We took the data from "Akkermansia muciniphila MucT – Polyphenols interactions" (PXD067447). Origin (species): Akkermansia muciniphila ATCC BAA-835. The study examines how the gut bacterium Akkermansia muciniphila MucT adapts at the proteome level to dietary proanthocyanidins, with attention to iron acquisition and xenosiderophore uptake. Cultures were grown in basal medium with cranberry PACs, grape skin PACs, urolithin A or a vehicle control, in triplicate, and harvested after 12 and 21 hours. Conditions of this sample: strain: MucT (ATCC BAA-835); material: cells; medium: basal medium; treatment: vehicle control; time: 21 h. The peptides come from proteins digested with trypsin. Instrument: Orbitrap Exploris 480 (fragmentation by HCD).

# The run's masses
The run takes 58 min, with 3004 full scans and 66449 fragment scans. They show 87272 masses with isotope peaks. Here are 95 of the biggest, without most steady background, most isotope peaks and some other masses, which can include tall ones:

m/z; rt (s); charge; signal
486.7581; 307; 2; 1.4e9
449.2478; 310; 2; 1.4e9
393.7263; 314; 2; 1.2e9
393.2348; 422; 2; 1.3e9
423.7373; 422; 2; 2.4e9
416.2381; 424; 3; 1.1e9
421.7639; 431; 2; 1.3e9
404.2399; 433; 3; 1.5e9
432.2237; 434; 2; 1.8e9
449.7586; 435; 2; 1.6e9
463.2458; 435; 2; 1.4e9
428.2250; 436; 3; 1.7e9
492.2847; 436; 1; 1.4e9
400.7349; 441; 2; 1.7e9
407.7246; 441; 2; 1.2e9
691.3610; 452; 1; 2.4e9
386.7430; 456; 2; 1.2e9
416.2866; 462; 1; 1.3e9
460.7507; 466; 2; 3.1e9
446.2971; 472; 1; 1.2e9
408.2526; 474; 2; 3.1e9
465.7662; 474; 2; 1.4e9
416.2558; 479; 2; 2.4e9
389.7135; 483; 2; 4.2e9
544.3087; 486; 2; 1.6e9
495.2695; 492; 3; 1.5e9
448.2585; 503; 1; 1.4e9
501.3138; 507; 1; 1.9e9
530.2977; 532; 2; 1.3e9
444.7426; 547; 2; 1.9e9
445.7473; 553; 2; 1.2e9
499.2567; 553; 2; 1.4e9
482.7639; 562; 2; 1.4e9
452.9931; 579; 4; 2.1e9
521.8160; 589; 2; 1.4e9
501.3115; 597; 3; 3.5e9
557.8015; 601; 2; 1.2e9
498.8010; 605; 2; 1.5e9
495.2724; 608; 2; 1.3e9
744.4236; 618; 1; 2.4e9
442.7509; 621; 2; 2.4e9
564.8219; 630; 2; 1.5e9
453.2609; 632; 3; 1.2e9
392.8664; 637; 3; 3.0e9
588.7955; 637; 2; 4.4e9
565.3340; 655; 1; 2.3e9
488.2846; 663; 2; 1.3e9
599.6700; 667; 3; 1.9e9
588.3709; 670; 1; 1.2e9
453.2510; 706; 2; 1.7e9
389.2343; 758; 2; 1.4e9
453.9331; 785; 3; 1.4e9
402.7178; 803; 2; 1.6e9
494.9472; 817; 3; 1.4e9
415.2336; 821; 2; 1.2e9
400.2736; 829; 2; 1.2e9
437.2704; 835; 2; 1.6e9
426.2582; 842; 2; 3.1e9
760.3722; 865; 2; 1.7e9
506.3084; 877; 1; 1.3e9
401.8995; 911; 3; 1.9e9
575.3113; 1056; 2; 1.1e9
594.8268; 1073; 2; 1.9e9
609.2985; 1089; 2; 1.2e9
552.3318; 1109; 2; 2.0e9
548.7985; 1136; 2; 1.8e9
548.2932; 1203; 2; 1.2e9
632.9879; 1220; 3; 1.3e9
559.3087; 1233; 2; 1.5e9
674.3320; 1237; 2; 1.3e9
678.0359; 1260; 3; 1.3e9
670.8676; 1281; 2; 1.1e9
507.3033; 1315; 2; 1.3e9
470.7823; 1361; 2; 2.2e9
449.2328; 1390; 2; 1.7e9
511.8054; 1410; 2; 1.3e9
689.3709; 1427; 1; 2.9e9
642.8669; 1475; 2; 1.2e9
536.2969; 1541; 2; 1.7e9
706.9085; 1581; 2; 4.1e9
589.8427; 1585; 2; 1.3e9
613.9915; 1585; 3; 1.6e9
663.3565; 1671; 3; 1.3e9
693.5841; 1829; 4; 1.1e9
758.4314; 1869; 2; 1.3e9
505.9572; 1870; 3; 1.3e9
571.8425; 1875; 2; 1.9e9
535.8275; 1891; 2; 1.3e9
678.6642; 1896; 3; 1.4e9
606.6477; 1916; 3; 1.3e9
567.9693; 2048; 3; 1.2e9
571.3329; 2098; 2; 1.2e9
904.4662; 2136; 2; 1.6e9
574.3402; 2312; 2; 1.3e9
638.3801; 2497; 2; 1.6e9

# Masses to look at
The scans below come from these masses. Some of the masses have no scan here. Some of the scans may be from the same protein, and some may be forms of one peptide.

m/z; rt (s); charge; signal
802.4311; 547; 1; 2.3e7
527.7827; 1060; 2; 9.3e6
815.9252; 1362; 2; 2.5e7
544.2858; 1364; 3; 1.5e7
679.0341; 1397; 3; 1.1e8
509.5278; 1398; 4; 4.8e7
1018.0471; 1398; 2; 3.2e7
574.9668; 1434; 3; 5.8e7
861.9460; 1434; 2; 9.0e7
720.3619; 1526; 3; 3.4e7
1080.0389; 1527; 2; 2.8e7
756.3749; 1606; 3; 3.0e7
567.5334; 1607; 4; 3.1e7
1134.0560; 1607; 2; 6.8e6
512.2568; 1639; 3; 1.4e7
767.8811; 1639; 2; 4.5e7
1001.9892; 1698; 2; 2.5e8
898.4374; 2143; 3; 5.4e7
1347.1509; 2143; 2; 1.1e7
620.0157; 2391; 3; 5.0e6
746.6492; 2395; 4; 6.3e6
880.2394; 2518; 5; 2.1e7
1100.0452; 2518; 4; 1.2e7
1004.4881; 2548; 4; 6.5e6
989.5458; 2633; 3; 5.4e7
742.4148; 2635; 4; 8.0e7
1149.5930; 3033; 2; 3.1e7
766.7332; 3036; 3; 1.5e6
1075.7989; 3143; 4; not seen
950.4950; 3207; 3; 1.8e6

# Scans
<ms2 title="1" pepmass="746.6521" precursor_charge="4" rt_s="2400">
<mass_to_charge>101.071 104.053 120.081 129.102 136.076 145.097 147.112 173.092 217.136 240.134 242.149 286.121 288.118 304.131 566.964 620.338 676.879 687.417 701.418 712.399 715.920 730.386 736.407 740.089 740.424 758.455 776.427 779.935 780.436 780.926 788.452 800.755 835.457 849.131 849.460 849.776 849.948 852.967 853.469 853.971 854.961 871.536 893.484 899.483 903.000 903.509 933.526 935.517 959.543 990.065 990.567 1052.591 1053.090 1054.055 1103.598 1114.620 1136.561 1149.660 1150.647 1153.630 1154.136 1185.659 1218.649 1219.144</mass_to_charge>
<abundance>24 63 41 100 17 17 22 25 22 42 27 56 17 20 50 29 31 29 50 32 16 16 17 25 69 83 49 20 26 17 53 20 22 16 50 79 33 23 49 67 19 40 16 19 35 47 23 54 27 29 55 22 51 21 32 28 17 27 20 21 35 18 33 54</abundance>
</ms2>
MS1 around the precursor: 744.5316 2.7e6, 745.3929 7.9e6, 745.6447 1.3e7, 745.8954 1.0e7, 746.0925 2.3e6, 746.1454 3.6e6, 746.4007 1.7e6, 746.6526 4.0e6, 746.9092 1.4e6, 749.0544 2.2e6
Ion assignments:
| m/z | ion |
|---|---|
| 687.417 | y6 |
| 758.455 | y7 +A |
| 871.536 | y8 +I |
| 1114.620 | y10 +DQ |
| 1185.659 | y11 +A |
| 620.338 | b11++ |
| 676.879 | b12++ +L |
| 712.399 | b13++ +A |
| 776.427 | b14++ +Q |
| 849.948 | b15++ +M(+15.99) |
| 566.964 | b15+++ |
| 899.483 | b16++ +V |
| 101.071 | imm. Q |
| 104.053 | imm. M |
Best candidate: KLSALRTENPELAQM(+15.99)VADQIANTALLR picked at isotope +1 0.90
Protein: Chaperone protein HtpG (htpG, B2UP42)

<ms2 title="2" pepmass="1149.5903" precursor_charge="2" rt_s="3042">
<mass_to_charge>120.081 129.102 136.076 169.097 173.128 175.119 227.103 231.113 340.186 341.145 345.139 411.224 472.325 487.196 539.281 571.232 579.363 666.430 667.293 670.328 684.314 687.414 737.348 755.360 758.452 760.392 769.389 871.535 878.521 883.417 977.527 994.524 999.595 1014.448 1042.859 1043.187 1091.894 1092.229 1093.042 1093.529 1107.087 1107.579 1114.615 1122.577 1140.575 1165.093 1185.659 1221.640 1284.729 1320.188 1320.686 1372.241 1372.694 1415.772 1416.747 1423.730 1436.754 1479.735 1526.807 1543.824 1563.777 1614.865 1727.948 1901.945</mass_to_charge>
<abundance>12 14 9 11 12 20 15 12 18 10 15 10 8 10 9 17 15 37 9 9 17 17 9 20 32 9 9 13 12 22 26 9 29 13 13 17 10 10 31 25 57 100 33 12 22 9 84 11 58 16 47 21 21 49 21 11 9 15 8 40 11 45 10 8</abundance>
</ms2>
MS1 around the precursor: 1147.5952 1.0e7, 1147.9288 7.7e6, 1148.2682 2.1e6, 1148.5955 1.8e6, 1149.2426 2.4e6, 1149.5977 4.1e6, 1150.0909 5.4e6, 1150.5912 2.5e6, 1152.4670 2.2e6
Ion assignments:
| m/z | ion |
|---|---|
| 175.119 | y1 +R |
| 472.325 | y4 +ALL |
| 687.414 | y6 +NT |
| 758.452 | y7 +A |
| 871.535 | y8 +I |
| 999.595 | y9 +Q |
| 1114.615 | y10 +D |
| 1185.659 | y11 +A |
| 1284.729 | y12 +V |
| 1415.772 | y13 +M |
| 1543.824 | y14 +Q |
| 1614.865 | y15 +A |
| 1727.948 | y16 +L |
| 977.527 | y18++ +PE |
| 345.139 | b3 +TEN |
| 571.232 | b5 +PE |
| 684.314 | b6 +L |
| 755.360 | b7 +A |
| 883.417 | b8 +Q |
| 1014.448 | b9 +M |
| 1526.807 | y14-NH3 |
| 667.293 | b6-NH3 |
| 737.348 | b7-H2O |
| 1140.575 | parent-H2O++ |
| 227.103 | internal PE |
| 340.186 | internal PEL |
| 341.145 | internal ENP |
| 411.224 | internal PELA |
| 539.281 | internal PELAQ |
Best candidate: TENPELAQMVADQIANTALLR 0.99
Protein: Chaperone protein HtpG (htpG, B2UP42)

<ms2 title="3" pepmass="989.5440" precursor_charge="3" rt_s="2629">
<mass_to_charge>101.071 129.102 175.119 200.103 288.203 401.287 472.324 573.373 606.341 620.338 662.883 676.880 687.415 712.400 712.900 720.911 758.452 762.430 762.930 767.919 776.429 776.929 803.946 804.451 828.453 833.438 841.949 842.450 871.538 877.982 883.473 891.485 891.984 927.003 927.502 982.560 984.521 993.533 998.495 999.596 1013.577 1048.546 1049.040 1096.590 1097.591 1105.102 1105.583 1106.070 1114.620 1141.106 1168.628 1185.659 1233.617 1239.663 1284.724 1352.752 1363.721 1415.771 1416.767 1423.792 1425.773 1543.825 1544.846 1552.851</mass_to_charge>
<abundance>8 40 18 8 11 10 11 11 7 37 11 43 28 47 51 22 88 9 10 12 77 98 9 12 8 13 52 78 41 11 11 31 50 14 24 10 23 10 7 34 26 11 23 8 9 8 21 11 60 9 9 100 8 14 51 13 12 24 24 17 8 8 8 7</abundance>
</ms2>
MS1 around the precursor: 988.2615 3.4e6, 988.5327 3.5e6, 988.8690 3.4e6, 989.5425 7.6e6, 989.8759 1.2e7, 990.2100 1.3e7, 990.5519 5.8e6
Relative to scan 2, the neutral mass is about 668.44 Da heavier. The peaks in common include that scan's y7, y8, y9, y10, y11, y12, y13 and y14. Shifted by that mass: scan 2's b3 to 1013.577 (b9 here), b5 to 1239.663 (b11 here), b6 to 1352.752 (b12 here), b7 to 1423.792 (b13 here).
Ion assignments:
| m/z | ion |
|---|---|
| 175.119 | y1 +R |
| 288.203 | y2 +L |
| 401.287 | y3 +L |
| 472.324 | y4 +A |
| 573.373 | y5 +T |
| 687.415 | y6 +N |
| 758.452 | y7 +A |
| 871.538 | y8 +I |
| 999.596 | y9 +Q |
| 1114.620 | y10 +D |
| 1185.659 | y11 +A |
| 1284.724 | y12 +V |
| 1415.771 | y13 +M |
| 1543.825 | y14 +Q |
| 1013.577 | b9 |
| 1239.663 | b11 +PE |
| 620.338 | b11++ |
| 1352.752 | b12 +L |
| 676.880 | b12++ |
| 1423.792 | b13 +A |
| 712.400 | b13++ |
| 776.429 | b14++ +Q |
| 841.949 | b15++ +M |
| 891.485 | b16++ +V |
| 927.003 | b17++ +A |
| 984.521 | b18++ +D |
| 1048.546 | b19++ +Q |
| 982.560 | y9-NH3 |
| 1097.591 | y10-NH3 |
| 1168.628 | y11-NH3 |
| 767.919 | b14-NH3++ |
| 833.438 | b15-NH3++ |
| 200.103 | internal AQ |
| 101.071 | imm. Q |
| 712.900 | b13++ isotope |
| 776.929 | b14++ isotope |
| 842.450 | b15++ isotope |
| 891.984 | b16++ isotope |
| 927.502 | b17++ isotope |
| 1049.040 | b19++ isotope |
| 1416.767 | y13 isotope |
Best candidate: KLSALRTENPELAQMVADQIANTALLR 0.99
Protein: Chaperone protein HtpG (htpG, B2UP42)

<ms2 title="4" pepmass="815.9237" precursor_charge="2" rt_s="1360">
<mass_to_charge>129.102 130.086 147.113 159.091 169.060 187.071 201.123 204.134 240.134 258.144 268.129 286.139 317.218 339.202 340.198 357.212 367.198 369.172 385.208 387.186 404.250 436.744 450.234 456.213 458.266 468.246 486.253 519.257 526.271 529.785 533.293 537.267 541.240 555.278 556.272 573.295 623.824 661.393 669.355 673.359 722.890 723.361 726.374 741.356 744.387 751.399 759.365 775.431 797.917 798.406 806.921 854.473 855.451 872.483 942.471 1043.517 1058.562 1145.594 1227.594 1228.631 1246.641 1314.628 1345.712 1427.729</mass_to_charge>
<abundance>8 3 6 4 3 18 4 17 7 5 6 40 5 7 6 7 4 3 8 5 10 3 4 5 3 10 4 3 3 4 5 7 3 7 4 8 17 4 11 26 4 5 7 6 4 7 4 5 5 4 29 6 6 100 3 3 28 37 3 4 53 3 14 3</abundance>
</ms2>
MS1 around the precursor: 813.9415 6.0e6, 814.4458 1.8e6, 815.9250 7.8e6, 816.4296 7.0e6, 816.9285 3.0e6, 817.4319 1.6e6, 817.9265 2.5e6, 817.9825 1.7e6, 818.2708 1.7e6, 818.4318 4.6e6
Ion assignments:
| m/z | ion |
|---|---|
| 147.113 | y1 +K |
| 204.134 | y2 +G |
| 317.218 | y3 +L |
| 404.250 | y4 +S |
| 533.293 | y5 +E |
| 661.393 | y6 +K |
| 775.431 | y7 +N |
| 872.483 | y8 +P |
| 436.744 | y8++ |
| 1058.562 | y9 +W |
| 529.785 | y9++ |
| 1145.594 | y10 +S |
| 1246.641 | y11 +T |
| 623.824 | y11++ |
| 1345.712 | y12 +V |
| 673.359 | y12++ |
| 722.890 | y13++ +V |
| 751.399 | y14++ +G |
| 187.071 | b2 +EG |
| 286.139 | b3 +V |
| 385.208 | b4 +V |
| 486.253 | b5 +T |
| 759.365 | b7 +SW |
| 1227.594 | b11 |
| 1314.628 | b12 +S |
| 129.102 | y1-H2O |
| 130.086 | y1-NH3 |
| 854.473 | y8-H2O |
| 855.451 | y8-NH3 |
| 1228.631 | y11-H2O |
| 169.060 | b2-H2O |
| 268.129 | b3-H2O |
| 367.198 | b4-H2O |
| 468.246 | b5-H2O |
| 555.278 | b6-H2O |
| 741.356 | b7-H2O |
| 258.144 | a3 |
| 357.212 | a4 |
| 806.921 | parent-H2O++ |
| 201.123 | internal VT |
| 340.198 | internal PNK |
| 387.186 | internal ESLG |
| 556.272 | internal PNKES |
| 669.355 | internal PNKESL |
| 159.091 | imm. W |
Best candidate: EGVVTSWPNKESLGK 0.99
Protein: Chaperone protein HtpG (htpG, B2UP42)

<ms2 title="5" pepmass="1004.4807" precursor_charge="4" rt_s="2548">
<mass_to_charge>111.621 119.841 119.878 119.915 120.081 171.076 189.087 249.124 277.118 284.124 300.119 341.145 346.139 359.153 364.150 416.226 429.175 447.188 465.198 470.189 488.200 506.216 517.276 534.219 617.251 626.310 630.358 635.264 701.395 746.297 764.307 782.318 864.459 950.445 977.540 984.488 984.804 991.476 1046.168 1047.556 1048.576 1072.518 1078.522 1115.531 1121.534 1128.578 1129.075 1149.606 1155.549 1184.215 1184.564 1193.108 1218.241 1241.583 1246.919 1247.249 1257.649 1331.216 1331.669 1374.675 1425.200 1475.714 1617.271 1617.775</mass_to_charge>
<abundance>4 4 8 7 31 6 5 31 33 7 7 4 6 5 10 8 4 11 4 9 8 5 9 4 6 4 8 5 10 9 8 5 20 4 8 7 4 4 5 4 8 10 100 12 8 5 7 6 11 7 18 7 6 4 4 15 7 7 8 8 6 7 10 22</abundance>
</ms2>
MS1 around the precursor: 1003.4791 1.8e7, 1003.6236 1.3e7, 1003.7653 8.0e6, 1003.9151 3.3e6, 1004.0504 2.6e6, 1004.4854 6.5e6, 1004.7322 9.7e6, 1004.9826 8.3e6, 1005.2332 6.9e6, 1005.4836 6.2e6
Ion assignments:
| m/z | ion |
|---|---|
| 416.226 | y4 |
| 517.276 | y5 +T |
| 630.358 | y6 +L |
| 701.395 | y7 +A |
| 864.459 | y8 +Y |
| 977.540 | y9 +I |
| 1048.576 | y10 +A |
| 1149.606 | y11 +T |
| 1128.578 | y20++ |
| 1193.108 | y21++ +E |
| 1257.649 | y22++ +E |
| 1374.675 | y24++ +SF |
| 1425.200 | y25++ +T |
| 1475.714 | y26++ +T |
| 1046.168 | y28+++ +GE |
| 1617.271 | y29++ +P |
| 1078.522 | y29+++ |
| 1121.534 | y30+++ +E |
| 1184.215 | y32+++ +ST |
| 1246.919 | y34+++ +ST |
| 277.118 | b2 +FE |
| 364.150 | b3 +S |
| 465.198 | b4 +T |
| 782.318 | b7 +STE |
| 346.139 | b3-H2O |
| 447.188 | b4-H2O |
| 534.219 | b5-H2O |
| 635.264 | b6-H2O |
| 764.307 | b7-H2O |
| 249.124 | a2 |
| 171.076 | internal ST-H2O |
| 189.087 | internal ST |
| 284.124 | internal EPG |
| 120.081 | imm. F |
| 1129.075 | y20++ isotope |
| 1247.249 | y34+++ isotope |
| 1617.775 | y29++ isotope |
Best candidate: FESTSTEPGETTSFEEYLTRMKEGQTAIYALTGPSR 0.99
Protein: Chaperone protein HtpG (htpG, B2UP42)

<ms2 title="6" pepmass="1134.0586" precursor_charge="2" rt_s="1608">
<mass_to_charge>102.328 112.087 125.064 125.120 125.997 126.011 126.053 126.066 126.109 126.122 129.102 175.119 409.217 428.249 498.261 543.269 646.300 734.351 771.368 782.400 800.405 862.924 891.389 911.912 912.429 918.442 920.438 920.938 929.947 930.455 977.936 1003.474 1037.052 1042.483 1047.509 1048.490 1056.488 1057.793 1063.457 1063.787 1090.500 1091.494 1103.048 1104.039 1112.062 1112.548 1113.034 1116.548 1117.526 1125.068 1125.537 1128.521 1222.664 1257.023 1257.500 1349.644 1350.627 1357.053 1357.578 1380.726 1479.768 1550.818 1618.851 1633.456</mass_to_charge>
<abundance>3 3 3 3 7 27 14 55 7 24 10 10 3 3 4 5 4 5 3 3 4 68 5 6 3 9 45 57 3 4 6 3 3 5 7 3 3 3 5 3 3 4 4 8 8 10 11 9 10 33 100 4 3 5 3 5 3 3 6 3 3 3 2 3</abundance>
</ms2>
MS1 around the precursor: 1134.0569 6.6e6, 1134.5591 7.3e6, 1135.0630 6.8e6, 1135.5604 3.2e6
Ion assignments:
| m/z | ion |
|---|---|
| 175.119 | y1 +R |
| 409.217 | y3 +FS |
| 771.368 | y6 +YAQ |
| 918.442 | y7 +F |
| 1047.509 | y8 +E |
| 734.351 | y11++ +TYR |
| 862.924 | y13++ +KE |
| 920.438 | y14++ +D |
| 977.936 | y15++ +D |
| 428.249 | b4 |
| 543.269 | b5 +D |
| 800.405 | b7 +KE |
| 1349.644 | b11 |
| 929.947 | b15++ |
| 1003.474 | b16++ +F |
| 911.912 | y14-NH3++ |
| 782.400 | b7-H2O |
| 920.938 | b15-H2O++ |
| 1125.068 | parent-H2O++ |
| 1125.537 | parent-NH3++ |
| 112.087 | imm. R-NH3 |
| 930.455 | b15++ isotope |
Best candidate: LAKDDKETYREFYAQFSR 0.99
Protein: Chaperone protein HtpG (htpG, B2UP42)

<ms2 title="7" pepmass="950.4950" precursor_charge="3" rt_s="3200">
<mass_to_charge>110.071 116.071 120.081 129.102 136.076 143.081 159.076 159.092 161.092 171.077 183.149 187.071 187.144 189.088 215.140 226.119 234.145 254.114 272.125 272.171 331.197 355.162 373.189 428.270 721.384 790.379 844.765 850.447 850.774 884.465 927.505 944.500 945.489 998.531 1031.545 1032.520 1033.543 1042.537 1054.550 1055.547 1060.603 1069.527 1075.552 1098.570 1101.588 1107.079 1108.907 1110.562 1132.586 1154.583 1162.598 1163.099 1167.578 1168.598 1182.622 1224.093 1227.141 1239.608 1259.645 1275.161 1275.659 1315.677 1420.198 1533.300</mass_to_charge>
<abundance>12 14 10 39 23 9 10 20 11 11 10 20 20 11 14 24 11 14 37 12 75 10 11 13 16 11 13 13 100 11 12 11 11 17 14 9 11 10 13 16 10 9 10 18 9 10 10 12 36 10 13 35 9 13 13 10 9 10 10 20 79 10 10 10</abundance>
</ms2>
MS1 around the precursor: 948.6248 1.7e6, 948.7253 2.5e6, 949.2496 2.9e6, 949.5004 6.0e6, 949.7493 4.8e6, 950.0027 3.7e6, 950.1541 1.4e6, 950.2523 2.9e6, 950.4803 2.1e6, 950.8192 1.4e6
Ion assignments:
| m/z | ion |
|---|---|
| 234.145 | y2 +SK |
| 721.384 | y6 |
| 884.465 | y7 +Y |
| 1054.550 | y9 +GL |
| 1033.543 | y18++ |
| 1162.598 | y20++ +EE |
| 1275.161 | y22++ +PQ |
| 187.071 | b2 +DA |
| 129.102 | y1-H2O |
| 1055.547 | b19-H2O++ |
| 159.076 | a2 |
| 120.081 | imm. F |
| 136.076 | imm. Y |
| 159.092 | imm. W |
| 1163.099 | y20++ isotope |
| 1275.659 | y22++ isotope |
Best candidate: DALPQEEAAALEEWLKGLYPDKFSK picked at isotope +1 0.85; or something unlisted 0.15
Protein: Chaperone protein HtpG (htpG, B2UP42)

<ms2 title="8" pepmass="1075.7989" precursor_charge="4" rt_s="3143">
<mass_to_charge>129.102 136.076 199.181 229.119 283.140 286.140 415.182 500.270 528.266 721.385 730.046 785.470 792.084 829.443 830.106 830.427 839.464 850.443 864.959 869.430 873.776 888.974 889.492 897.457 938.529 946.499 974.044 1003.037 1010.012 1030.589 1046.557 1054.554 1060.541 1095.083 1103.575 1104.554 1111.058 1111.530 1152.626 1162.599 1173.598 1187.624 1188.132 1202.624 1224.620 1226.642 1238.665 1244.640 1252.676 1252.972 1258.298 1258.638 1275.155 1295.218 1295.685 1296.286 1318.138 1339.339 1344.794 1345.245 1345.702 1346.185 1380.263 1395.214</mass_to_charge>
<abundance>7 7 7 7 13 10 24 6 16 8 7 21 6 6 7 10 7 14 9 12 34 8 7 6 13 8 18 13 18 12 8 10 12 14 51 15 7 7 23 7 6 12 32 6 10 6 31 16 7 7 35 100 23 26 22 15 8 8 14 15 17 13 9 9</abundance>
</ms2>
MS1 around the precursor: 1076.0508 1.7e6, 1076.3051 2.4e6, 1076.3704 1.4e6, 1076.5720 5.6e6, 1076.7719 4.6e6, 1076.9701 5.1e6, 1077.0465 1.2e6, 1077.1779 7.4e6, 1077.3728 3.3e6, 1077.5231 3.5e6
Ion assignments:
| m/z | ion |
|---|---|
| 721.385 | y6 |
| 1054.554 | y9 +GLY |
| 1162.599 | y20++ |
| 1226.642 | y21++ +Q |
| 1275.155 | y22++ +P |
| 850.443 | y22+++ |
| 1258.298 | y33+++ |
| 286.140 | b3 +ADV |
| 415.182 | b4 +E |
| 528.266 | b5 +L |
| 129.102 | y1-H2O |
| 500.270 | a5 |
| 136.076 | imm. Y |
| 1258.638 | y33+++ isotope |
Best candidate: ADVELPALEEEQKDALPQEEAAALEEWLKGLYPDKFSK 0.60; or something unlisted 0.40
Protein: Chaperone protein HtpG (htpG, B2UP42), if the peptide is right

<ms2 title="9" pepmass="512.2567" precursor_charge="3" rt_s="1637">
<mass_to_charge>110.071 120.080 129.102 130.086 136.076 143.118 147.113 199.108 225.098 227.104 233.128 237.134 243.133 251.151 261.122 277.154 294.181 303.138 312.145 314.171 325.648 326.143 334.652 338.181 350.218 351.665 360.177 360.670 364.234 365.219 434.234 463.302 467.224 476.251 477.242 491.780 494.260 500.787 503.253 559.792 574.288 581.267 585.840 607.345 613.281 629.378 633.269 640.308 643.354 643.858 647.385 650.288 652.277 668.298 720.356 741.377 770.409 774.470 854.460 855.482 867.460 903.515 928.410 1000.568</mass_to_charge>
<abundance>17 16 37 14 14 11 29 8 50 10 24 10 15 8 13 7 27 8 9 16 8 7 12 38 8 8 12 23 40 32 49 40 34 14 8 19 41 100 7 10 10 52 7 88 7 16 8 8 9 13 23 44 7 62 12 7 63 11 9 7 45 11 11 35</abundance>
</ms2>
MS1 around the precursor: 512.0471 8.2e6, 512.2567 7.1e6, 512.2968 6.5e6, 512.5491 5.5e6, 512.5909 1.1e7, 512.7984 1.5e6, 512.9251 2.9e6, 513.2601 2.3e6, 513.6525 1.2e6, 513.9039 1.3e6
Ion assignments:
| m/z | ion |
|---|---|
| 147.113 | y1 +K |
| 294.181 | y2 +F |
| 365.219 | y3 +A |
| 494.260 | y4 +E |
| 607.345 | y5 +L |
| 770.409 | y6 +Y |
| 867.460 | y7 +P |
| 434.234 | y7++ |
| 225.098 | b2 +SH |
| 338.181 | b3 +L |
| 467.224 | b4 +E |
| 581.267 | b5 +N |
| 668.298 | b6 +S |
| 334.652 | b6++ |
| 928.410 | b8 +PY |
| 129.102 | y1-H2O |
| 130.086 | y1-NH3 |
| 277.154 | y2-NH3 |
| 476.251 | y4-H2O |
| 650.288 | b6-H2O |
| 325.648 | b6-H2O++ |
| 326.143 | b6-NH3++ |
| 640.308 | a6 |
| 233.128 | internal PY-CO |
| 243.133 | internal LE |
| 251.151 | internal HL |
| 261.122 | internal PY |
| 314.171 | internal LEA |
| 503.253 | internal PYLE |
| 574.288 | internal PYLEA |
| 110.071 | imm. H |
| 120.080 | imm. F |
| 136.076 | imm. Y |
Best candidate: SHLENSPYLEAFK 0.99
Protein: Chaperone protein HtpG (htpG, B2UP42)
Further peaks fit a co-eluting peptide: ILHVPSLDGLPEEEKKLK, charge 4, m/z 512.05; its peaks: b3 364.234, b4 463.302, b6 647.385, y6 774.470, y7 903.515, y8 1000.568

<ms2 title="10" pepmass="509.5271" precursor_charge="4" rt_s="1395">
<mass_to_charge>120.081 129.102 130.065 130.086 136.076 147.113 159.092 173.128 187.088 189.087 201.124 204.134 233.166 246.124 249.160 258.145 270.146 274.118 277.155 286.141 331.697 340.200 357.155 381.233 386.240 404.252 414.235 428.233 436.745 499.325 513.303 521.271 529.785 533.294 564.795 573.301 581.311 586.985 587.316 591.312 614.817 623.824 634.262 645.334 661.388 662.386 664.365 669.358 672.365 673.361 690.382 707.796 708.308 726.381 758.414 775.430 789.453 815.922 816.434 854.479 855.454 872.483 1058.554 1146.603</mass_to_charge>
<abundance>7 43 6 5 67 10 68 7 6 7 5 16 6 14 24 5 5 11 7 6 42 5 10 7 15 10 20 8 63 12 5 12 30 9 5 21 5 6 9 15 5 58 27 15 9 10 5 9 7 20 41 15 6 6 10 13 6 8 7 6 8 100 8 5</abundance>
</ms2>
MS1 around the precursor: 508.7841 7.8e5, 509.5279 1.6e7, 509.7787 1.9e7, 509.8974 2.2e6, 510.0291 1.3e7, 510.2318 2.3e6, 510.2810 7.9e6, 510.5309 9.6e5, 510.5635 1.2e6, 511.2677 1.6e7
Compared with scan 4, this peptide measures about 404.25 Da heavier. The peaks in common include scan 4's y6, y7, y8, y8++, y9, y9++, y11++ and y12++. Shifted by that mass: scan 4's b2 to 591.312 (b5 here), b3 to 690.382 (b6 here), b4 to 789.453 (b7 here).
Ion assignments:
| m/z | ion |
|---|---|
| 147.113 | y1 +K |
| 204.134 | y2 +G |
| 404.252 | y4 +SL |
| 533.294 | y5 +E |
| 661.388 | y6 +K |
| 775.430 | y7 +N |
| 872.483 | y8 +P |
| 436.745 | y8++ |
| 1058.554 | y9 +W |
| 529.785 | y9++ |
| 573.301 | y10++ +S |
| 623.824 | y11++ +T |
| 673.361 | y12++ +V |
| 815.922 | y15++ +EGV |
| 586.985 | y16+++ +K |
| 277.155 | b2 +YL |
| 591.312 | b5 +KEG |
| 690.382 | b6 +V |
| 789.453 | b7 +V |
| 129.102 | y1-H2O |
| 130.086 | y1-NH3 |
| 386.240 | y4-H2O |
| 258.145 | y5-H2O++ |
| 854.479 | y8-H2O |
| 855.454 | y8-NH3 |
| 428.233 | y8-NH3++ |
| 521.271 | y9-NH3++ |
| 614.817 | y11-H2O++ |
| 672.365 | b6-H2O |
| 249.160 | a2 |
| 662.386 | a6 |
| 173.128 | internal VT-CO |
| 189.087 | internal TS |
| 201.124 | internal VT |
| 246.124 | internal SW-CO |
| 274.118 | internal SW |
| 286.141 | internal EGV |
| 340.200 | internal PNK |
| 414.235 | internal KEGV |
| 669.358 | internal PNKESL |
| 136.076 | imm. Y |
| 159.092 | imm. W |
| 587.316 | y16+++ isotope |
Best candidate: YLKEGVVTSWPNKESLGK 0.99
Protein: Chaperone protein HtpG (htpG, B2UP42)

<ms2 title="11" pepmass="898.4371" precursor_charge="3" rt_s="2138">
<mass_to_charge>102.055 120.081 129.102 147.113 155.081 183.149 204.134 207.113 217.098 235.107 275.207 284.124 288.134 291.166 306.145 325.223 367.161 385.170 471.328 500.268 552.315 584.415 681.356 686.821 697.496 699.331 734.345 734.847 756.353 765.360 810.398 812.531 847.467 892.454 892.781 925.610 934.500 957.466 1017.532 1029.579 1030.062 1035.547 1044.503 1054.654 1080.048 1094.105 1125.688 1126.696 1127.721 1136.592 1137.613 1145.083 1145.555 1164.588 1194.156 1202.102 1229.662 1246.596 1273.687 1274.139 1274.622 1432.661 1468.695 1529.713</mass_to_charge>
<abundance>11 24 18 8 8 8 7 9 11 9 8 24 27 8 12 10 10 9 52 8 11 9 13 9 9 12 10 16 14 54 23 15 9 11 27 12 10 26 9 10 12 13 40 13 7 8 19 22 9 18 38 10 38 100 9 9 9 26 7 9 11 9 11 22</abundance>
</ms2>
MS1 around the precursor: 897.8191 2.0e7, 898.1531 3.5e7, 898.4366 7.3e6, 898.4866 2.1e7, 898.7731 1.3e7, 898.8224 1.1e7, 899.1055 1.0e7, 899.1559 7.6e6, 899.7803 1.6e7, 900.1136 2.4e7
Ion assignments:
| m/z | ion |
|---|---|
| 552.315 | y4 |
| 681.356 | y5 +E |
| 810.398 | y6 +E |
| 957.466 | y7 +F |
| 1044.503 | y8 +S |
| 1145.555 | y9 +T |
| 1246.596 | y10 +T |
| 1432.661 | y12 +GE |
| 1529.713 | y13 +P |
| 765.360 | y13++ |
| 847.467 | b7 |
| 934.500 | b8 +S |
| 1035.547 | b9 +T |
| 1164.588 | b10 +E |
| 756.353 | y13-H2O++ |
| 1017.532 | b9-H2O |
| 1136.592 | a10 |
| 155.081 | internal PG |
| 284.124 | internal EPG |
| 385.170 | internal TEPG |
| 102.055 | imm. E |
| 120.081 | imm. F |
Best candidate: LLRFESTSTEPGETTSFEEYLTR 0.99
Protein: Chaperone protein HtpG (htpG, B2UP42)
Further peaks fit a co-eluting peptide: FSALSEAQGRDYAAVAELDIIPVKK, charge 3, m/z 897.82; its peaks: y1 147.113, b2 235.107, y2 275.207, b3 306.145, y4 471.328, y5 584.415, y6 697.496, y8 925.610, y9 1054.654, y10 1125.688

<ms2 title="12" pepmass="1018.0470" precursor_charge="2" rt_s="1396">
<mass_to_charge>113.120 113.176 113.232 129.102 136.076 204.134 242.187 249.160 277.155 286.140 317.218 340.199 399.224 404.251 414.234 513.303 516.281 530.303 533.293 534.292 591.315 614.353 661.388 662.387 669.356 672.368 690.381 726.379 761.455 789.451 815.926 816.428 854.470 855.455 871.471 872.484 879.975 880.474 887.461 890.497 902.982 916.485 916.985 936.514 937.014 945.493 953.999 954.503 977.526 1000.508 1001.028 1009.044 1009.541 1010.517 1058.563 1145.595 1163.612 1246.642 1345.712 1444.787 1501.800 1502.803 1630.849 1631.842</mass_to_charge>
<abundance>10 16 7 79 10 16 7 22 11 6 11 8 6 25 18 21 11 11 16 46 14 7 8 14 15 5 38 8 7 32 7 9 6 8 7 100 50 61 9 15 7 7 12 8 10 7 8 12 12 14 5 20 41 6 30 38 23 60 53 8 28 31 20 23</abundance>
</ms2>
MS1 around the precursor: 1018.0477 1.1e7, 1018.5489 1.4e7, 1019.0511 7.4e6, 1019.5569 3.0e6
The same neutral mass as scan 10, in a different charge state and at about the same time. Shared peaks include that scan's b7, y2, y4, y5, y6, y8, y9 and y15++.
Ion assignments:
| m/z | ion |
|---|---|
| 204.134 | y2 +GK |
| 317.218 | y3 +L |
| 404.251 | y4 +S |
| 533.293 | y5 +E |
| 661.388 | y6 +K |
| 872.484 | y8 +PN |
| 1058.563 | y9 +W |
| 1145.595 | y10 +S |
| 1246.642 | y11 +T |
| 1345.712 | y12 +V |
| 1444.787 | y13 +V |
| 1501.800 | y14 +G |
| 1630.849 | y15 +E |
| 815.926 | y15++ |
| 879.975 | y16++ +K |
| 936.514 | y17++ +L |
| 277.155 | b2 +YL |
| 534.292 | b4 +KE |
| 591.315 | b5 +G |
| 690.381 | b6 +V |
| 789.451 | b7 +V |
| 890.497 | b8 +T |
| 977.526 | b9 +S |
| 1163.612 | b10 +W |
| 1502.803 | b13 +PNK |
| 1631.842 | b14 +E |
| 816.428 | b14++ |
| 916.485 | b16++ +SL |
| 129.102 | y1-H2O |
| 854.470 | y8-H2O |
| 855.455 | y8-NH3 |
| 516.281 | b4-H2O |
| 672.368 | b6-H2O |
| 249.160 | a2 |
| 662.387 | a6 |
| 761.455 | a7 |
| 1009.044 | parent-H2O++ |
| 1009.541 | parent-NH3++ |
| 242.187 | internal LK |
| 286.140 | internal EGV |
| 340.199 | internal PNK |
| 414.234 | internal KEGV |
| 669.356 | internal PNKESL |
| 136.076 | imm. Y |
| 880.474 | y16++ isotope |
| 916.985 | b16++ isotope |
| 937.014 | y17++ isotope |
Best candidate: YLKEGVVTSWPNKESLGK 0.99
Protein: Chaperone protein HtpG (htpG, B2UP42)

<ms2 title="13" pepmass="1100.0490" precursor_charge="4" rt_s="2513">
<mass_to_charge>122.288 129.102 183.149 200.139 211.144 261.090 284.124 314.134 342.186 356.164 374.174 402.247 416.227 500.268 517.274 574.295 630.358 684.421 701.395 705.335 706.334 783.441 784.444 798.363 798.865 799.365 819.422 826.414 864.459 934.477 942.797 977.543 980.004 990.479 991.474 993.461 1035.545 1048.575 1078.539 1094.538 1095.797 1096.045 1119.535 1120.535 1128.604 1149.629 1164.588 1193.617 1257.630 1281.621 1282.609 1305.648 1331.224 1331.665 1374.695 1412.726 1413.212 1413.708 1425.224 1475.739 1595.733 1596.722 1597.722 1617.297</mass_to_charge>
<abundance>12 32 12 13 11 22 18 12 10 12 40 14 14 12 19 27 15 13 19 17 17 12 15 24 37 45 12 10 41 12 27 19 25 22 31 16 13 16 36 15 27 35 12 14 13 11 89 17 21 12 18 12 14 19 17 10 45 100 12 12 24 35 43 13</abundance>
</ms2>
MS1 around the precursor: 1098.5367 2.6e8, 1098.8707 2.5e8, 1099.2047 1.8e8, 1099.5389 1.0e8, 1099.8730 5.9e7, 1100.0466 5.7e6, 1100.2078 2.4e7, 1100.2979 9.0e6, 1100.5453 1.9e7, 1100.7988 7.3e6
Against scan 5, this peptide measures about 382.27 Da heavier. The peaks in common include scan 5's y10, y11, y22++, y24++, y25++, y26++, y29++ and y29+++. Moved by the same mass: scan 5's b7 to 1164.588 (b10 here).
Ion assignments:
| m/z | ion |
|---|---|
| 416.227 | y4 |
| 517.274 | y5 +T |
| 630.358 | y6 +L |
| 701.395 | y7 +A |
| 864.459 | y8 +Y |
| 977.543 | y9 +I |
| 1048.575 | y10 +A |
| 1149.629 | y11 +T |
| 1128.604 | y20++ |
| 1257.630 | y22++ +EE |
| 1374.695 | y24++ +SF |
| 1425.224 | y25++ +T |
| 1475.739 | y26++ +T |
| 1617.297 | y29++ +PGE |
| 1078.539 | y29+++ |
| 1035.545 | b9 |
| 1164.588 | b10 +E |
| 1095.797 | parent-NH3++++ |
| 284.124 | internal EPG |
| 1096.045 | parent-NH3++++ isotope |
Best candidate: LLRFESTSTEPGETTSFEEYLTRMKEGQTAIYALTGPSR 0.90
Protein: Chaperone protein HtpG (htpG, B2UP42)

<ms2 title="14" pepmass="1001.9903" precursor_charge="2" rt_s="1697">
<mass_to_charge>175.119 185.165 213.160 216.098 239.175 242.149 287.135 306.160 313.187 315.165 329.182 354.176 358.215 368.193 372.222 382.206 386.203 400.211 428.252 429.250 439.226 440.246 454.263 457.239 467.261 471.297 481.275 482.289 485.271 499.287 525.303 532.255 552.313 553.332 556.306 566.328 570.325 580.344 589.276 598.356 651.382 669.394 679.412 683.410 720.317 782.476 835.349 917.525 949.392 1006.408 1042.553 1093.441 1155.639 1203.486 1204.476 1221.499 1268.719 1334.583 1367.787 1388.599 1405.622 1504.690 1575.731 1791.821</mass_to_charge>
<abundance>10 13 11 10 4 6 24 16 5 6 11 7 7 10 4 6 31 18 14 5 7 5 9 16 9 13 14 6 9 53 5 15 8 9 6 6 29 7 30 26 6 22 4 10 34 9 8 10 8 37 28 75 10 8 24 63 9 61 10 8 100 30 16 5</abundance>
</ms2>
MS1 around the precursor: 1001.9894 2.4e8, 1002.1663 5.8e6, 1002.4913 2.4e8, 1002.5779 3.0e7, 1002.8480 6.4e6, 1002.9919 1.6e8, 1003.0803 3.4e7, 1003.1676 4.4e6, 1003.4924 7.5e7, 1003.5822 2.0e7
Ion assignments:
| m/z | ion |
|---|---|
| 175.119 | y1 +R |
| 306.160 | y2 +M |
| 532.255 | y4 +PE |
| 589.276 | y5 +G |
| 720.317 | y6 +M |
| 835.349 | y7 +D |
| 949.392 | y8 +N |
| 1006.408 | y9 +G |
| 1093.441 | y10 +S |
| 1221.499 | y11 +Q |
| 1334.583 | y12 +L |
| 1405.622 | y13 +A |
| 1504.690 | y14 +V |
| 1575.731 | y15 +A |
| 213.160 | b2 +LV |
| 428.252 | b5 +SGA |
| 499.287 | b6 +A |
| 598.356 | b7 +V |
| 669.394 | b8 +A |
| 782.476 | b9 +L |
| 1203.486 | y11-H2O |
| 1204.476 | y11-NH3 |
| 1388.599 | y13-NH3 |
| 481.275 | b6-H2O |
| 580.344 | b7-H2O |
| 651.382 | b8-H2O |
| 185.165 | a2 |
| 216.098 | internal QS |
| 242.149 | internal LQ |
| 287.135 | internal SGAA |
| 313.187 | internal ALQ |
| 315.165 | internal VSGA |
| 329.182 | internal LQS |
| 386.203 | internal LQSG |
Best candidate: LVSGAAVALQSGNDMGPEMR 0.99
Protein: Chaperone protein HtpG (htpG, B2UP42)
Further peaks fit a co-eluting peptide: VAPQQIVIIPVTPKEESR, charge 2, m/z 1002.58; its peaks: y9 1042.553, y10 1155.639, y11 1268.719, y12 1367.787

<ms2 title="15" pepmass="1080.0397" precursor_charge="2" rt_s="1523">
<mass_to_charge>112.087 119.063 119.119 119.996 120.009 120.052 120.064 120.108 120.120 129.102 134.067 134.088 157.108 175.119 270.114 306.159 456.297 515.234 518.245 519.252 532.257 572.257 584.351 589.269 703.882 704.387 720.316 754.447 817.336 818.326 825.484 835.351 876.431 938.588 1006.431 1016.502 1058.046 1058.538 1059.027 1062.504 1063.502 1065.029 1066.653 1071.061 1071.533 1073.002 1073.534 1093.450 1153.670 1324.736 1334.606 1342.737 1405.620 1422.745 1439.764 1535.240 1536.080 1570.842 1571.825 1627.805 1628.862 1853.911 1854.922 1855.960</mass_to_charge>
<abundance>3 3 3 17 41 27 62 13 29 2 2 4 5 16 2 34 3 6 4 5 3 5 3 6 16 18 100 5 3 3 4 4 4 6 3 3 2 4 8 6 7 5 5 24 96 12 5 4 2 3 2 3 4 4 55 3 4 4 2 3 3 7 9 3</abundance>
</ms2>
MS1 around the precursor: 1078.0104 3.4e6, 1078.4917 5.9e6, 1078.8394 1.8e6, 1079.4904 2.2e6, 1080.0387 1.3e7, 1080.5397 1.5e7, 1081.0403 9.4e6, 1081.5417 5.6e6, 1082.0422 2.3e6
Against scan 14, the neutral mass is about 156.10 Da heavier. Recurring here: that scan's y2, y4, y5, y6, y7, y10, y12 and y13. Shifted by that mass: scan 14's b5 to 584.351 (b6 here), b7 to 754.447 (b8 here), b8 to 825.484 (b9 here), b9 to 938.588 (b10 here).
Ion assignments:
| m/z | ion |
|---|---|
| 175.119 | y1 +R |
| 306.159 | y2 +M |
| 532.257 | y4 +PE |
| 589.269 | y5 +G |
| 720.316 | y6 +M |
| 835.351 | y7 +D |
| 1093.450 | y10 +SGN |
| 1334.606 | y12 +LQ |
| 1405.620 | y13 +A |
| 456.297 | b4 |
| 584.351 | b6 +GA |
| 754.447 | b8 +AV |
| 825.484 | b9 +A |
| 938.588 | b10 +L |
| 1066.653 | b11 +Q |
| 1153.670 | b12 +S |
| 1324.736 | b14 +GN |
| 1439.764 | b15 +D |
| 1627.805 | b17 +MG |
| 1853.911 | b19 +PE |
| 157.108 | y1-H2O |
| 515.234 | y4-NH3 |
| 572.257 | y5-NH3 |
| 817.336 | y7-H2O |
| 818.326 | y7-NH3 |
| 1422.745 | b15-NH3 |
| 1071.533 | parent-NH3++ |
| 112.087 | imm. R-NH3 |
| 1854.922 | b19 isotope |
Best candidate: RLVSGAAVALQSGNDMGPEMR 0.99
Protein: Chaperone protein HtpG (htpG, B2UP42)

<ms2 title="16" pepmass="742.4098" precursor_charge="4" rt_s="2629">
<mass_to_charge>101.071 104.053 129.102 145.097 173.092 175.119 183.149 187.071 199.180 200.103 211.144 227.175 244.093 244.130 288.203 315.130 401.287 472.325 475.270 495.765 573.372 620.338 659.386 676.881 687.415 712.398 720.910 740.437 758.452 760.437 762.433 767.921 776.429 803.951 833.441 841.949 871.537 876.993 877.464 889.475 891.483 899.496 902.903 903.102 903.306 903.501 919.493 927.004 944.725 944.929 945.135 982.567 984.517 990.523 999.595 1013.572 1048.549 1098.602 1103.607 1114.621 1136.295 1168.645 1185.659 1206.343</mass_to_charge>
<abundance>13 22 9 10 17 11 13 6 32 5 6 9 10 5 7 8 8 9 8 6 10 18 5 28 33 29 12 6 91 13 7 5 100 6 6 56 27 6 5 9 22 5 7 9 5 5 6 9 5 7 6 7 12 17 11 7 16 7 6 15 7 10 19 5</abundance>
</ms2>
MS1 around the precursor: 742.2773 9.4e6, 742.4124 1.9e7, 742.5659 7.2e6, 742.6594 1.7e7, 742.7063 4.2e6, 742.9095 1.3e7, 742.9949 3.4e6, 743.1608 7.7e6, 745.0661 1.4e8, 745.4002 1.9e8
Same neutral mass as scan 3, in a different charge state and at about the same time. Shared peaks include scan 3's y4, y5, y6, y7, y8, y9, y10 and y11.
Ion assignments:
| m/z | ion |
|---|---|
| 175.119 | y1 +R |
| 288.203 | y2 +L |
| 401.287 | y3 +L |
| 472.325 | y4 +A |
| 573.372 | y5 +T |
| 687.415 | y6 +N |
| 758.452 | y7 +A |
| 871.537 | y8 +I |
| 999.595 | y9 +Q |
| 1114.621 | y10 +D |
| 1185.659 | y11 +A |
| 1013.572 | b9 |
| 620.338 | b11++ +PE |
| 676.881 | b12++ +L |
| 712.398 | b13++ +A |
| 475.270 | b13+++ |
| 776.429 | b14++ +Q |
| 841.949 | b15++ +M |
| 891.483 | b16++ +V |
| 927.004 | b17++ +A |
| 984.517 | b18++ +D |
| 1048.549 | b19++ +Q |
| 740.437 | y7-H2O |
| 982.567 | y9-NH3 |
| 767.921 | b14-NH3++ |
| 833.441 | b15-NH3++ |
| 145.097 | internal TA-CO |
| 173.092 | internal TA |
| 187.071 | internal AD |
| 199.180 | internal LL-CO |
| 200.103 | internal AQ |
| 227.175 | internal LL |
| 244.093 | internal EN |
| 315.130 | internal ADQ |
| 101.071 | imm. Q |
| 104.053 | imm. M |
Best candidate: KLSALRTENPELAQMVADQIANTALLR 0.99
Protein: Chaperone protein HtpG (htpG, B2UP42)

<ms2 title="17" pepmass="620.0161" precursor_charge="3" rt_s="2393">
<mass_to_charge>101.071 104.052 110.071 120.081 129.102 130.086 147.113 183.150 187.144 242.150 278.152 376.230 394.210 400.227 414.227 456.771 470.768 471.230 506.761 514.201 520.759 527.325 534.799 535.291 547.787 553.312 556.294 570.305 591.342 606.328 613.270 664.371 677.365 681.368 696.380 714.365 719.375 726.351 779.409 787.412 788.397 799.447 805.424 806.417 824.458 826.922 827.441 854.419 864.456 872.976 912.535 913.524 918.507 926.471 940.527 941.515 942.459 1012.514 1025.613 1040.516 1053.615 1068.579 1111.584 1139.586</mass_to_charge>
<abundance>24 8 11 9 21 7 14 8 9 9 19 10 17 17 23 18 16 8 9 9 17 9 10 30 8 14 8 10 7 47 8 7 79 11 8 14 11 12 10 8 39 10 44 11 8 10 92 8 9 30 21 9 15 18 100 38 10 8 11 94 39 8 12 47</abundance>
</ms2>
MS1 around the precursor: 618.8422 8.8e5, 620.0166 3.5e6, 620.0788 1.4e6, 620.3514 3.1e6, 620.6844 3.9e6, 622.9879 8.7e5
Ion assignments:
| m/z | ion |
|---|---|
| 147.113 | y1 +K |
| 278.152 | y2 +M |
| 535.291 | y5 +GSI |
| 606.328 | y6 +A |
| 677.365 | y7 +A |
| 805.424 | y8 +Q |
| 918.507 | y9 +L |
| 872.976 | y16++ |
| 827.441 | b7 |
| 414.227 | b7++ |
| 940.527 | b8 +L |
| 470.768 | b8++ |
| 1053.615 | b9 +L |
| 591.342 | b10++ +Q |
| 129.102 | y1-H2O |
| 130.086 | y1-NH3 |
| 787.412 | y8-H2O |
| 788.397 | y8-NH3 |
| 394.210 | y8-H2O++ |
| 864.456 | y16-NH3++ |
| 183.150 | a2 |
| 799.447 | a7 |
| 912.535 | a8 |
| 1025.613 | a9 |
| 242.150 | internal LQ |
| 714.365 | internal PLRESM |
| 101.071 | imm. Q |
| 104.052 | imm. M |
Best candidate: IPLRESMLLQAAGSIMK 0.98
Protein: TPM domain-containing protein (Amuc_1024, B2UQW5)

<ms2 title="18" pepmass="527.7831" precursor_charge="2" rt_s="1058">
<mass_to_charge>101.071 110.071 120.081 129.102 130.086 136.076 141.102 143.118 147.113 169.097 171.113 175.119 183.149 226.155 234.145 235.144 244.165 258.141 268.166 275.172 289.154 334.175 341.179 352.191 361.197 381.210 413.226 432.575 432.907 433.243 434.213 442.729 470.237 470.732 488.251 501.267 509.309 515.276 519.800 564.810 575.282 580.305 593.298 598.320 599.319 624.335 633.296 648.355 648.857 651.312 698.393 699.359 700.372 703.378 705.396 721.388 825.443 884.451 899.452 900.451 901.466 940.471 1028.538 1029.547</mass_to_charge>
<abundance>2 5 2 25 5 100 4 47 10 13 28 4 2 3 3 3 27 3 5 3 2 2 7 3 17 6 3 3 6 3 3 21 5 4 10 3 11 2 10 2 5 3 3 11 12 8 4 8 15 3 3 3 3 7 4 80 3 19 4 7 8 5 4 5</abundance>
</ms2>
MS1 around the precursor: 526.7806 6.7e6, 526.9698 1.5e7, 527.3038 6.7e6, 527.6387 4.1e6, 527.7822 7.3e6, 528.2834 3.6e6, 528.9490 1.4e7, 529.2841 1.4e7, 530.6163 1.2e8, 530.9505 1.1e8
Ion assignments:
| m/z | ion |
|---|---|
| 147.113 | y1 +K |
| 234.145 | y2 +S |
| 381.210 | y3 +F |
| 509.309 | y4 +K |
| 624.335 | y5 +D |
| 721.388 | y6 +P |
| 361.197 | y6++ |
| 884.451 | y7 +Y |
| 442.729 | y7++ |
| 171.113 | b2 +GL |
| 334.175 | b3 +Y |
| 129.102 | y1-H2O |
| 130.086 | y1-NH3 |
| 703.378 | y6-H2O |
| 352.191 | y6-H2O++ |
| 434.213 | y7-NH3++ |
| 143.118 | a2 |
| 341.179 | internal PDK |
| 488.251 | internal PDKF |
| 575.282 | internal PDKFS |
| 120.081 | imm. F |
| 136.076 | imm. Y |
Best candidate: GLYPDKFSK 0.99
Protein: Chaperone protein HtpG (htpG, B2UP42)

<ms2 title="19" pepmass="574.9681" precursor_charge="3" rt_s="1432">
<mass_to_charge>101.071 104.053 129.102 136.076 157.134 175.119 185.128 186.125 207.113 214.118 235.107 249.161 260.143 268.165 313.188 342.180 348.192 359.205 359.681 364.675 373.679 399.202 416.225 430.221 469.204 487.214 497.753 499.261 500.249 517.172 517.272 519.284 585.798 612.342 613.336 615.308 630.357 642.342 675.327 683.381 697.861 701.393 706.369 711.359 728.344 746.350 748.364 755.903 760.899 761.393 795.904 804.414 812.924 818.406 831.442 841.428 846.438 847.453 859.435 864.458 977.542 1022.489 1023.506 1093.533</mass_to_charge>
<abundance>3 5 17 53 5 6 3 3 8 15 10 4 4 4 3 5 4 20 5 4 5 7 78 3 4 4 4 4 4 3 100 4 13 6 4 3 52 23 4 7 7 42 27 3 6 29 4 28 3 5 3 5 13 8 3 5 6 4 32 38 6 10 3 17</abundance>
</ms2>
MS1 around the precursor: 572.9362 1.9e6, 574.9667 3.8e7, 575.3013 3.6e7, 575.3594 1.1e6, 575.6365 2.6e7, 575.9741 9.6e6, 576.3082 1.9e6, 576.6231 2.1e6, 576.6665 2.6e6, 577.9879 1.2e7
Against scan 5, this peptide measures about 2292.01 Da lighter. Shared peaks include scan 5's y4, y5, y6, y7, y8 and y9.
Ion assignments:
| m/z | ion |
|---|---|
| 175.119 | y1 +R |
| 359.205 | y3 +PS |
| 416.225 | y4 +G |
| 517.272 | y5 +T |
| 630.357 | y6 +L |
| 701.393 | y7 +A |
| 864.458 | y8 +Y |
| 977.542 | y9 +I |
| 260.143 | b2 +MK |
| 746.350 | b7 |
| 373.679 | b7++ |
| 859.435 | b8 +I |
| 430.221 | b8++ |
| 1022.489 | b9 +Y |
| 1093.533 | b10 +A |
| 342.180 | y3-NH3 |
| 399.202 | y4-NH3 |
| 499.261 | y5-H2O |
| 500.249 | y5-NH3 |
| 612.342 | y6-H2O |
| 613.336 | y6-NH3 |
| 683.381 | y7-H2O |
| 846.438 | y8-H2O |
| 728.344 | b7-H2O |
| 364.675 | b7-H2O++ |
| 841.428 | b8-H2O |
| 831.442 | a8 |
| 157.134 | internal AI-CO |
| 185.128 | internal AI |
| 207.113 | internal YA-CO |
| 235.107 | internal YA |
| 348.192 | internal AIY |
| 101.071 | imm. Q |
| 104.053 | imm. M |
| 136.076 | imm. Y |
Best candidate: MKEGQTAIYALTGPSR 0.98
Protein: Chaperone protein HtpG (htpG, B2UP42)

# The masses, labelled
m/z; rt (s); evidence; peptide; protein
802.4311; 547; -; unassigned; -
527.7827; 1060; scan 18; GLYPDKFSK; htpG
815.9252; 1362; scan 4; EGVVTSWPNKESLGK; htpG
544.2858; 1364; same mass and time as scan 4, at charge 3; EGVVTSWPNKESLGK; htpG
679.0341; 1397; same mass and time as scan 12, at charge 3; YLKEGVVTSWPNKESLGK; htpG
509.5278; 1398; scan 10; YLKEGVVTSWPNKESLGK; htpG
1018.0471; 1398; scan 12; YLKEGVVTSWPNKESLGK; htpG
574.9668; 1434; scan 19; MKEGQTAIYALTGPSR; htpG
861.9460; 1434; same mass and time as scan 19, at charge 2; MKEGQTAIYALTGPSR; htpG
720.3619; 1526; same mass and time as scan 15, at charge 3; RLVSGAAVALQSGNDMGPEMR; htpG
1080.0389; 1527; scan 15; RLVSGAAVALQSGNDMGPEMR; htpG
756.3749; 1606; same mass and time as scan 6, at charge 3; LAKDDKETYREFYAQFSR; htpG
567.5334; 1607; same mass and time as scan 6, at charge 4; LAKDDKETYREFYAQFSR; htpG
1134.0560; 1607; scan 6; LAKDDKETYREFYAQFSR; htpG
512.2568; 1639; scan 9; SHLENSPYLEAFK; htpG
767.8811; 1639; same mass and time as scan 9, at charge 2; SHLENSPYLEAFK; htpG
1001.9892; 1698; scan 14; LVSGAAVALQSGNDMGPEMR; htpG
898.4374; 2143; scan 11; LLRFESTSTEPGETTSFEEYLTR; htpG
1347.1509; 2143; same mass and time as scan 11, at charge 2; LLRFESTSTEPGETTSFEEYLTR; htpG
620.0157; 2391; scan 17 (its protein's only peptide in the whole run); IPLRESMLLQAAGSIMK; TPM domain-containing protein (B2UQW5) (rests on one peptide)
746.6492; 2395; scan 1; KLSALRTENPELAQM(+15.99)VADQIANTALLR picked at isotope +1; htpG
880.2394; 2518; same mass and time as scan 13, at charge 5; LLRFESTSTEPGETTSFEEYLTRMKEGQTAIYALTGPSR; htpG
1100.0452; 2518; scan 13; LLRFESTSTEPGETTSFEEYLTRMKEGQTAIYALTGPSR; htpG
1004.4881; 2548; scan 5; FESTSTEPGETTSFEEYLTRMKEGQTAIYALTGPSR; htpG
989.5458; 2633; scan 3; KLSALRTENPELAQMVADQIANTALLR; htpG
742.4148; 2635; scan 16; KLSALRTENPELAQMVADQIANTALLR; htpG
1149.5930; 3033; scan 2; TENPELAQMVADQIANTALLR; htpG
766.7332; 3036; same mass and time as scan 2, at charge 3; TENPELAQMVADQIANTALLR; htpG
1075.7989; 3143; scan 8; ADVELPALEEEQKDALPQEEAAALEEWLKGLYPDKFSK (uncertain); htpG, if the peptide is right
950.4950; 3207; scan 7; DALPQEEAAALEEWLKGLYPDKFSK picked at isotope +1; htpG

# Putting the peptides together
- Scans 1, 2, 3, 4, 5, 6, 7, 9, 10, 11, 12, 13, 14, 15, 16, 18 and 19: 14 peptides of Chaperone protein HtpG (htpG, B2UP42). These scans cover residues 350-437, 485-509, 515-535 and 563-589 of its 613 residues. Scan 8 may belong here too.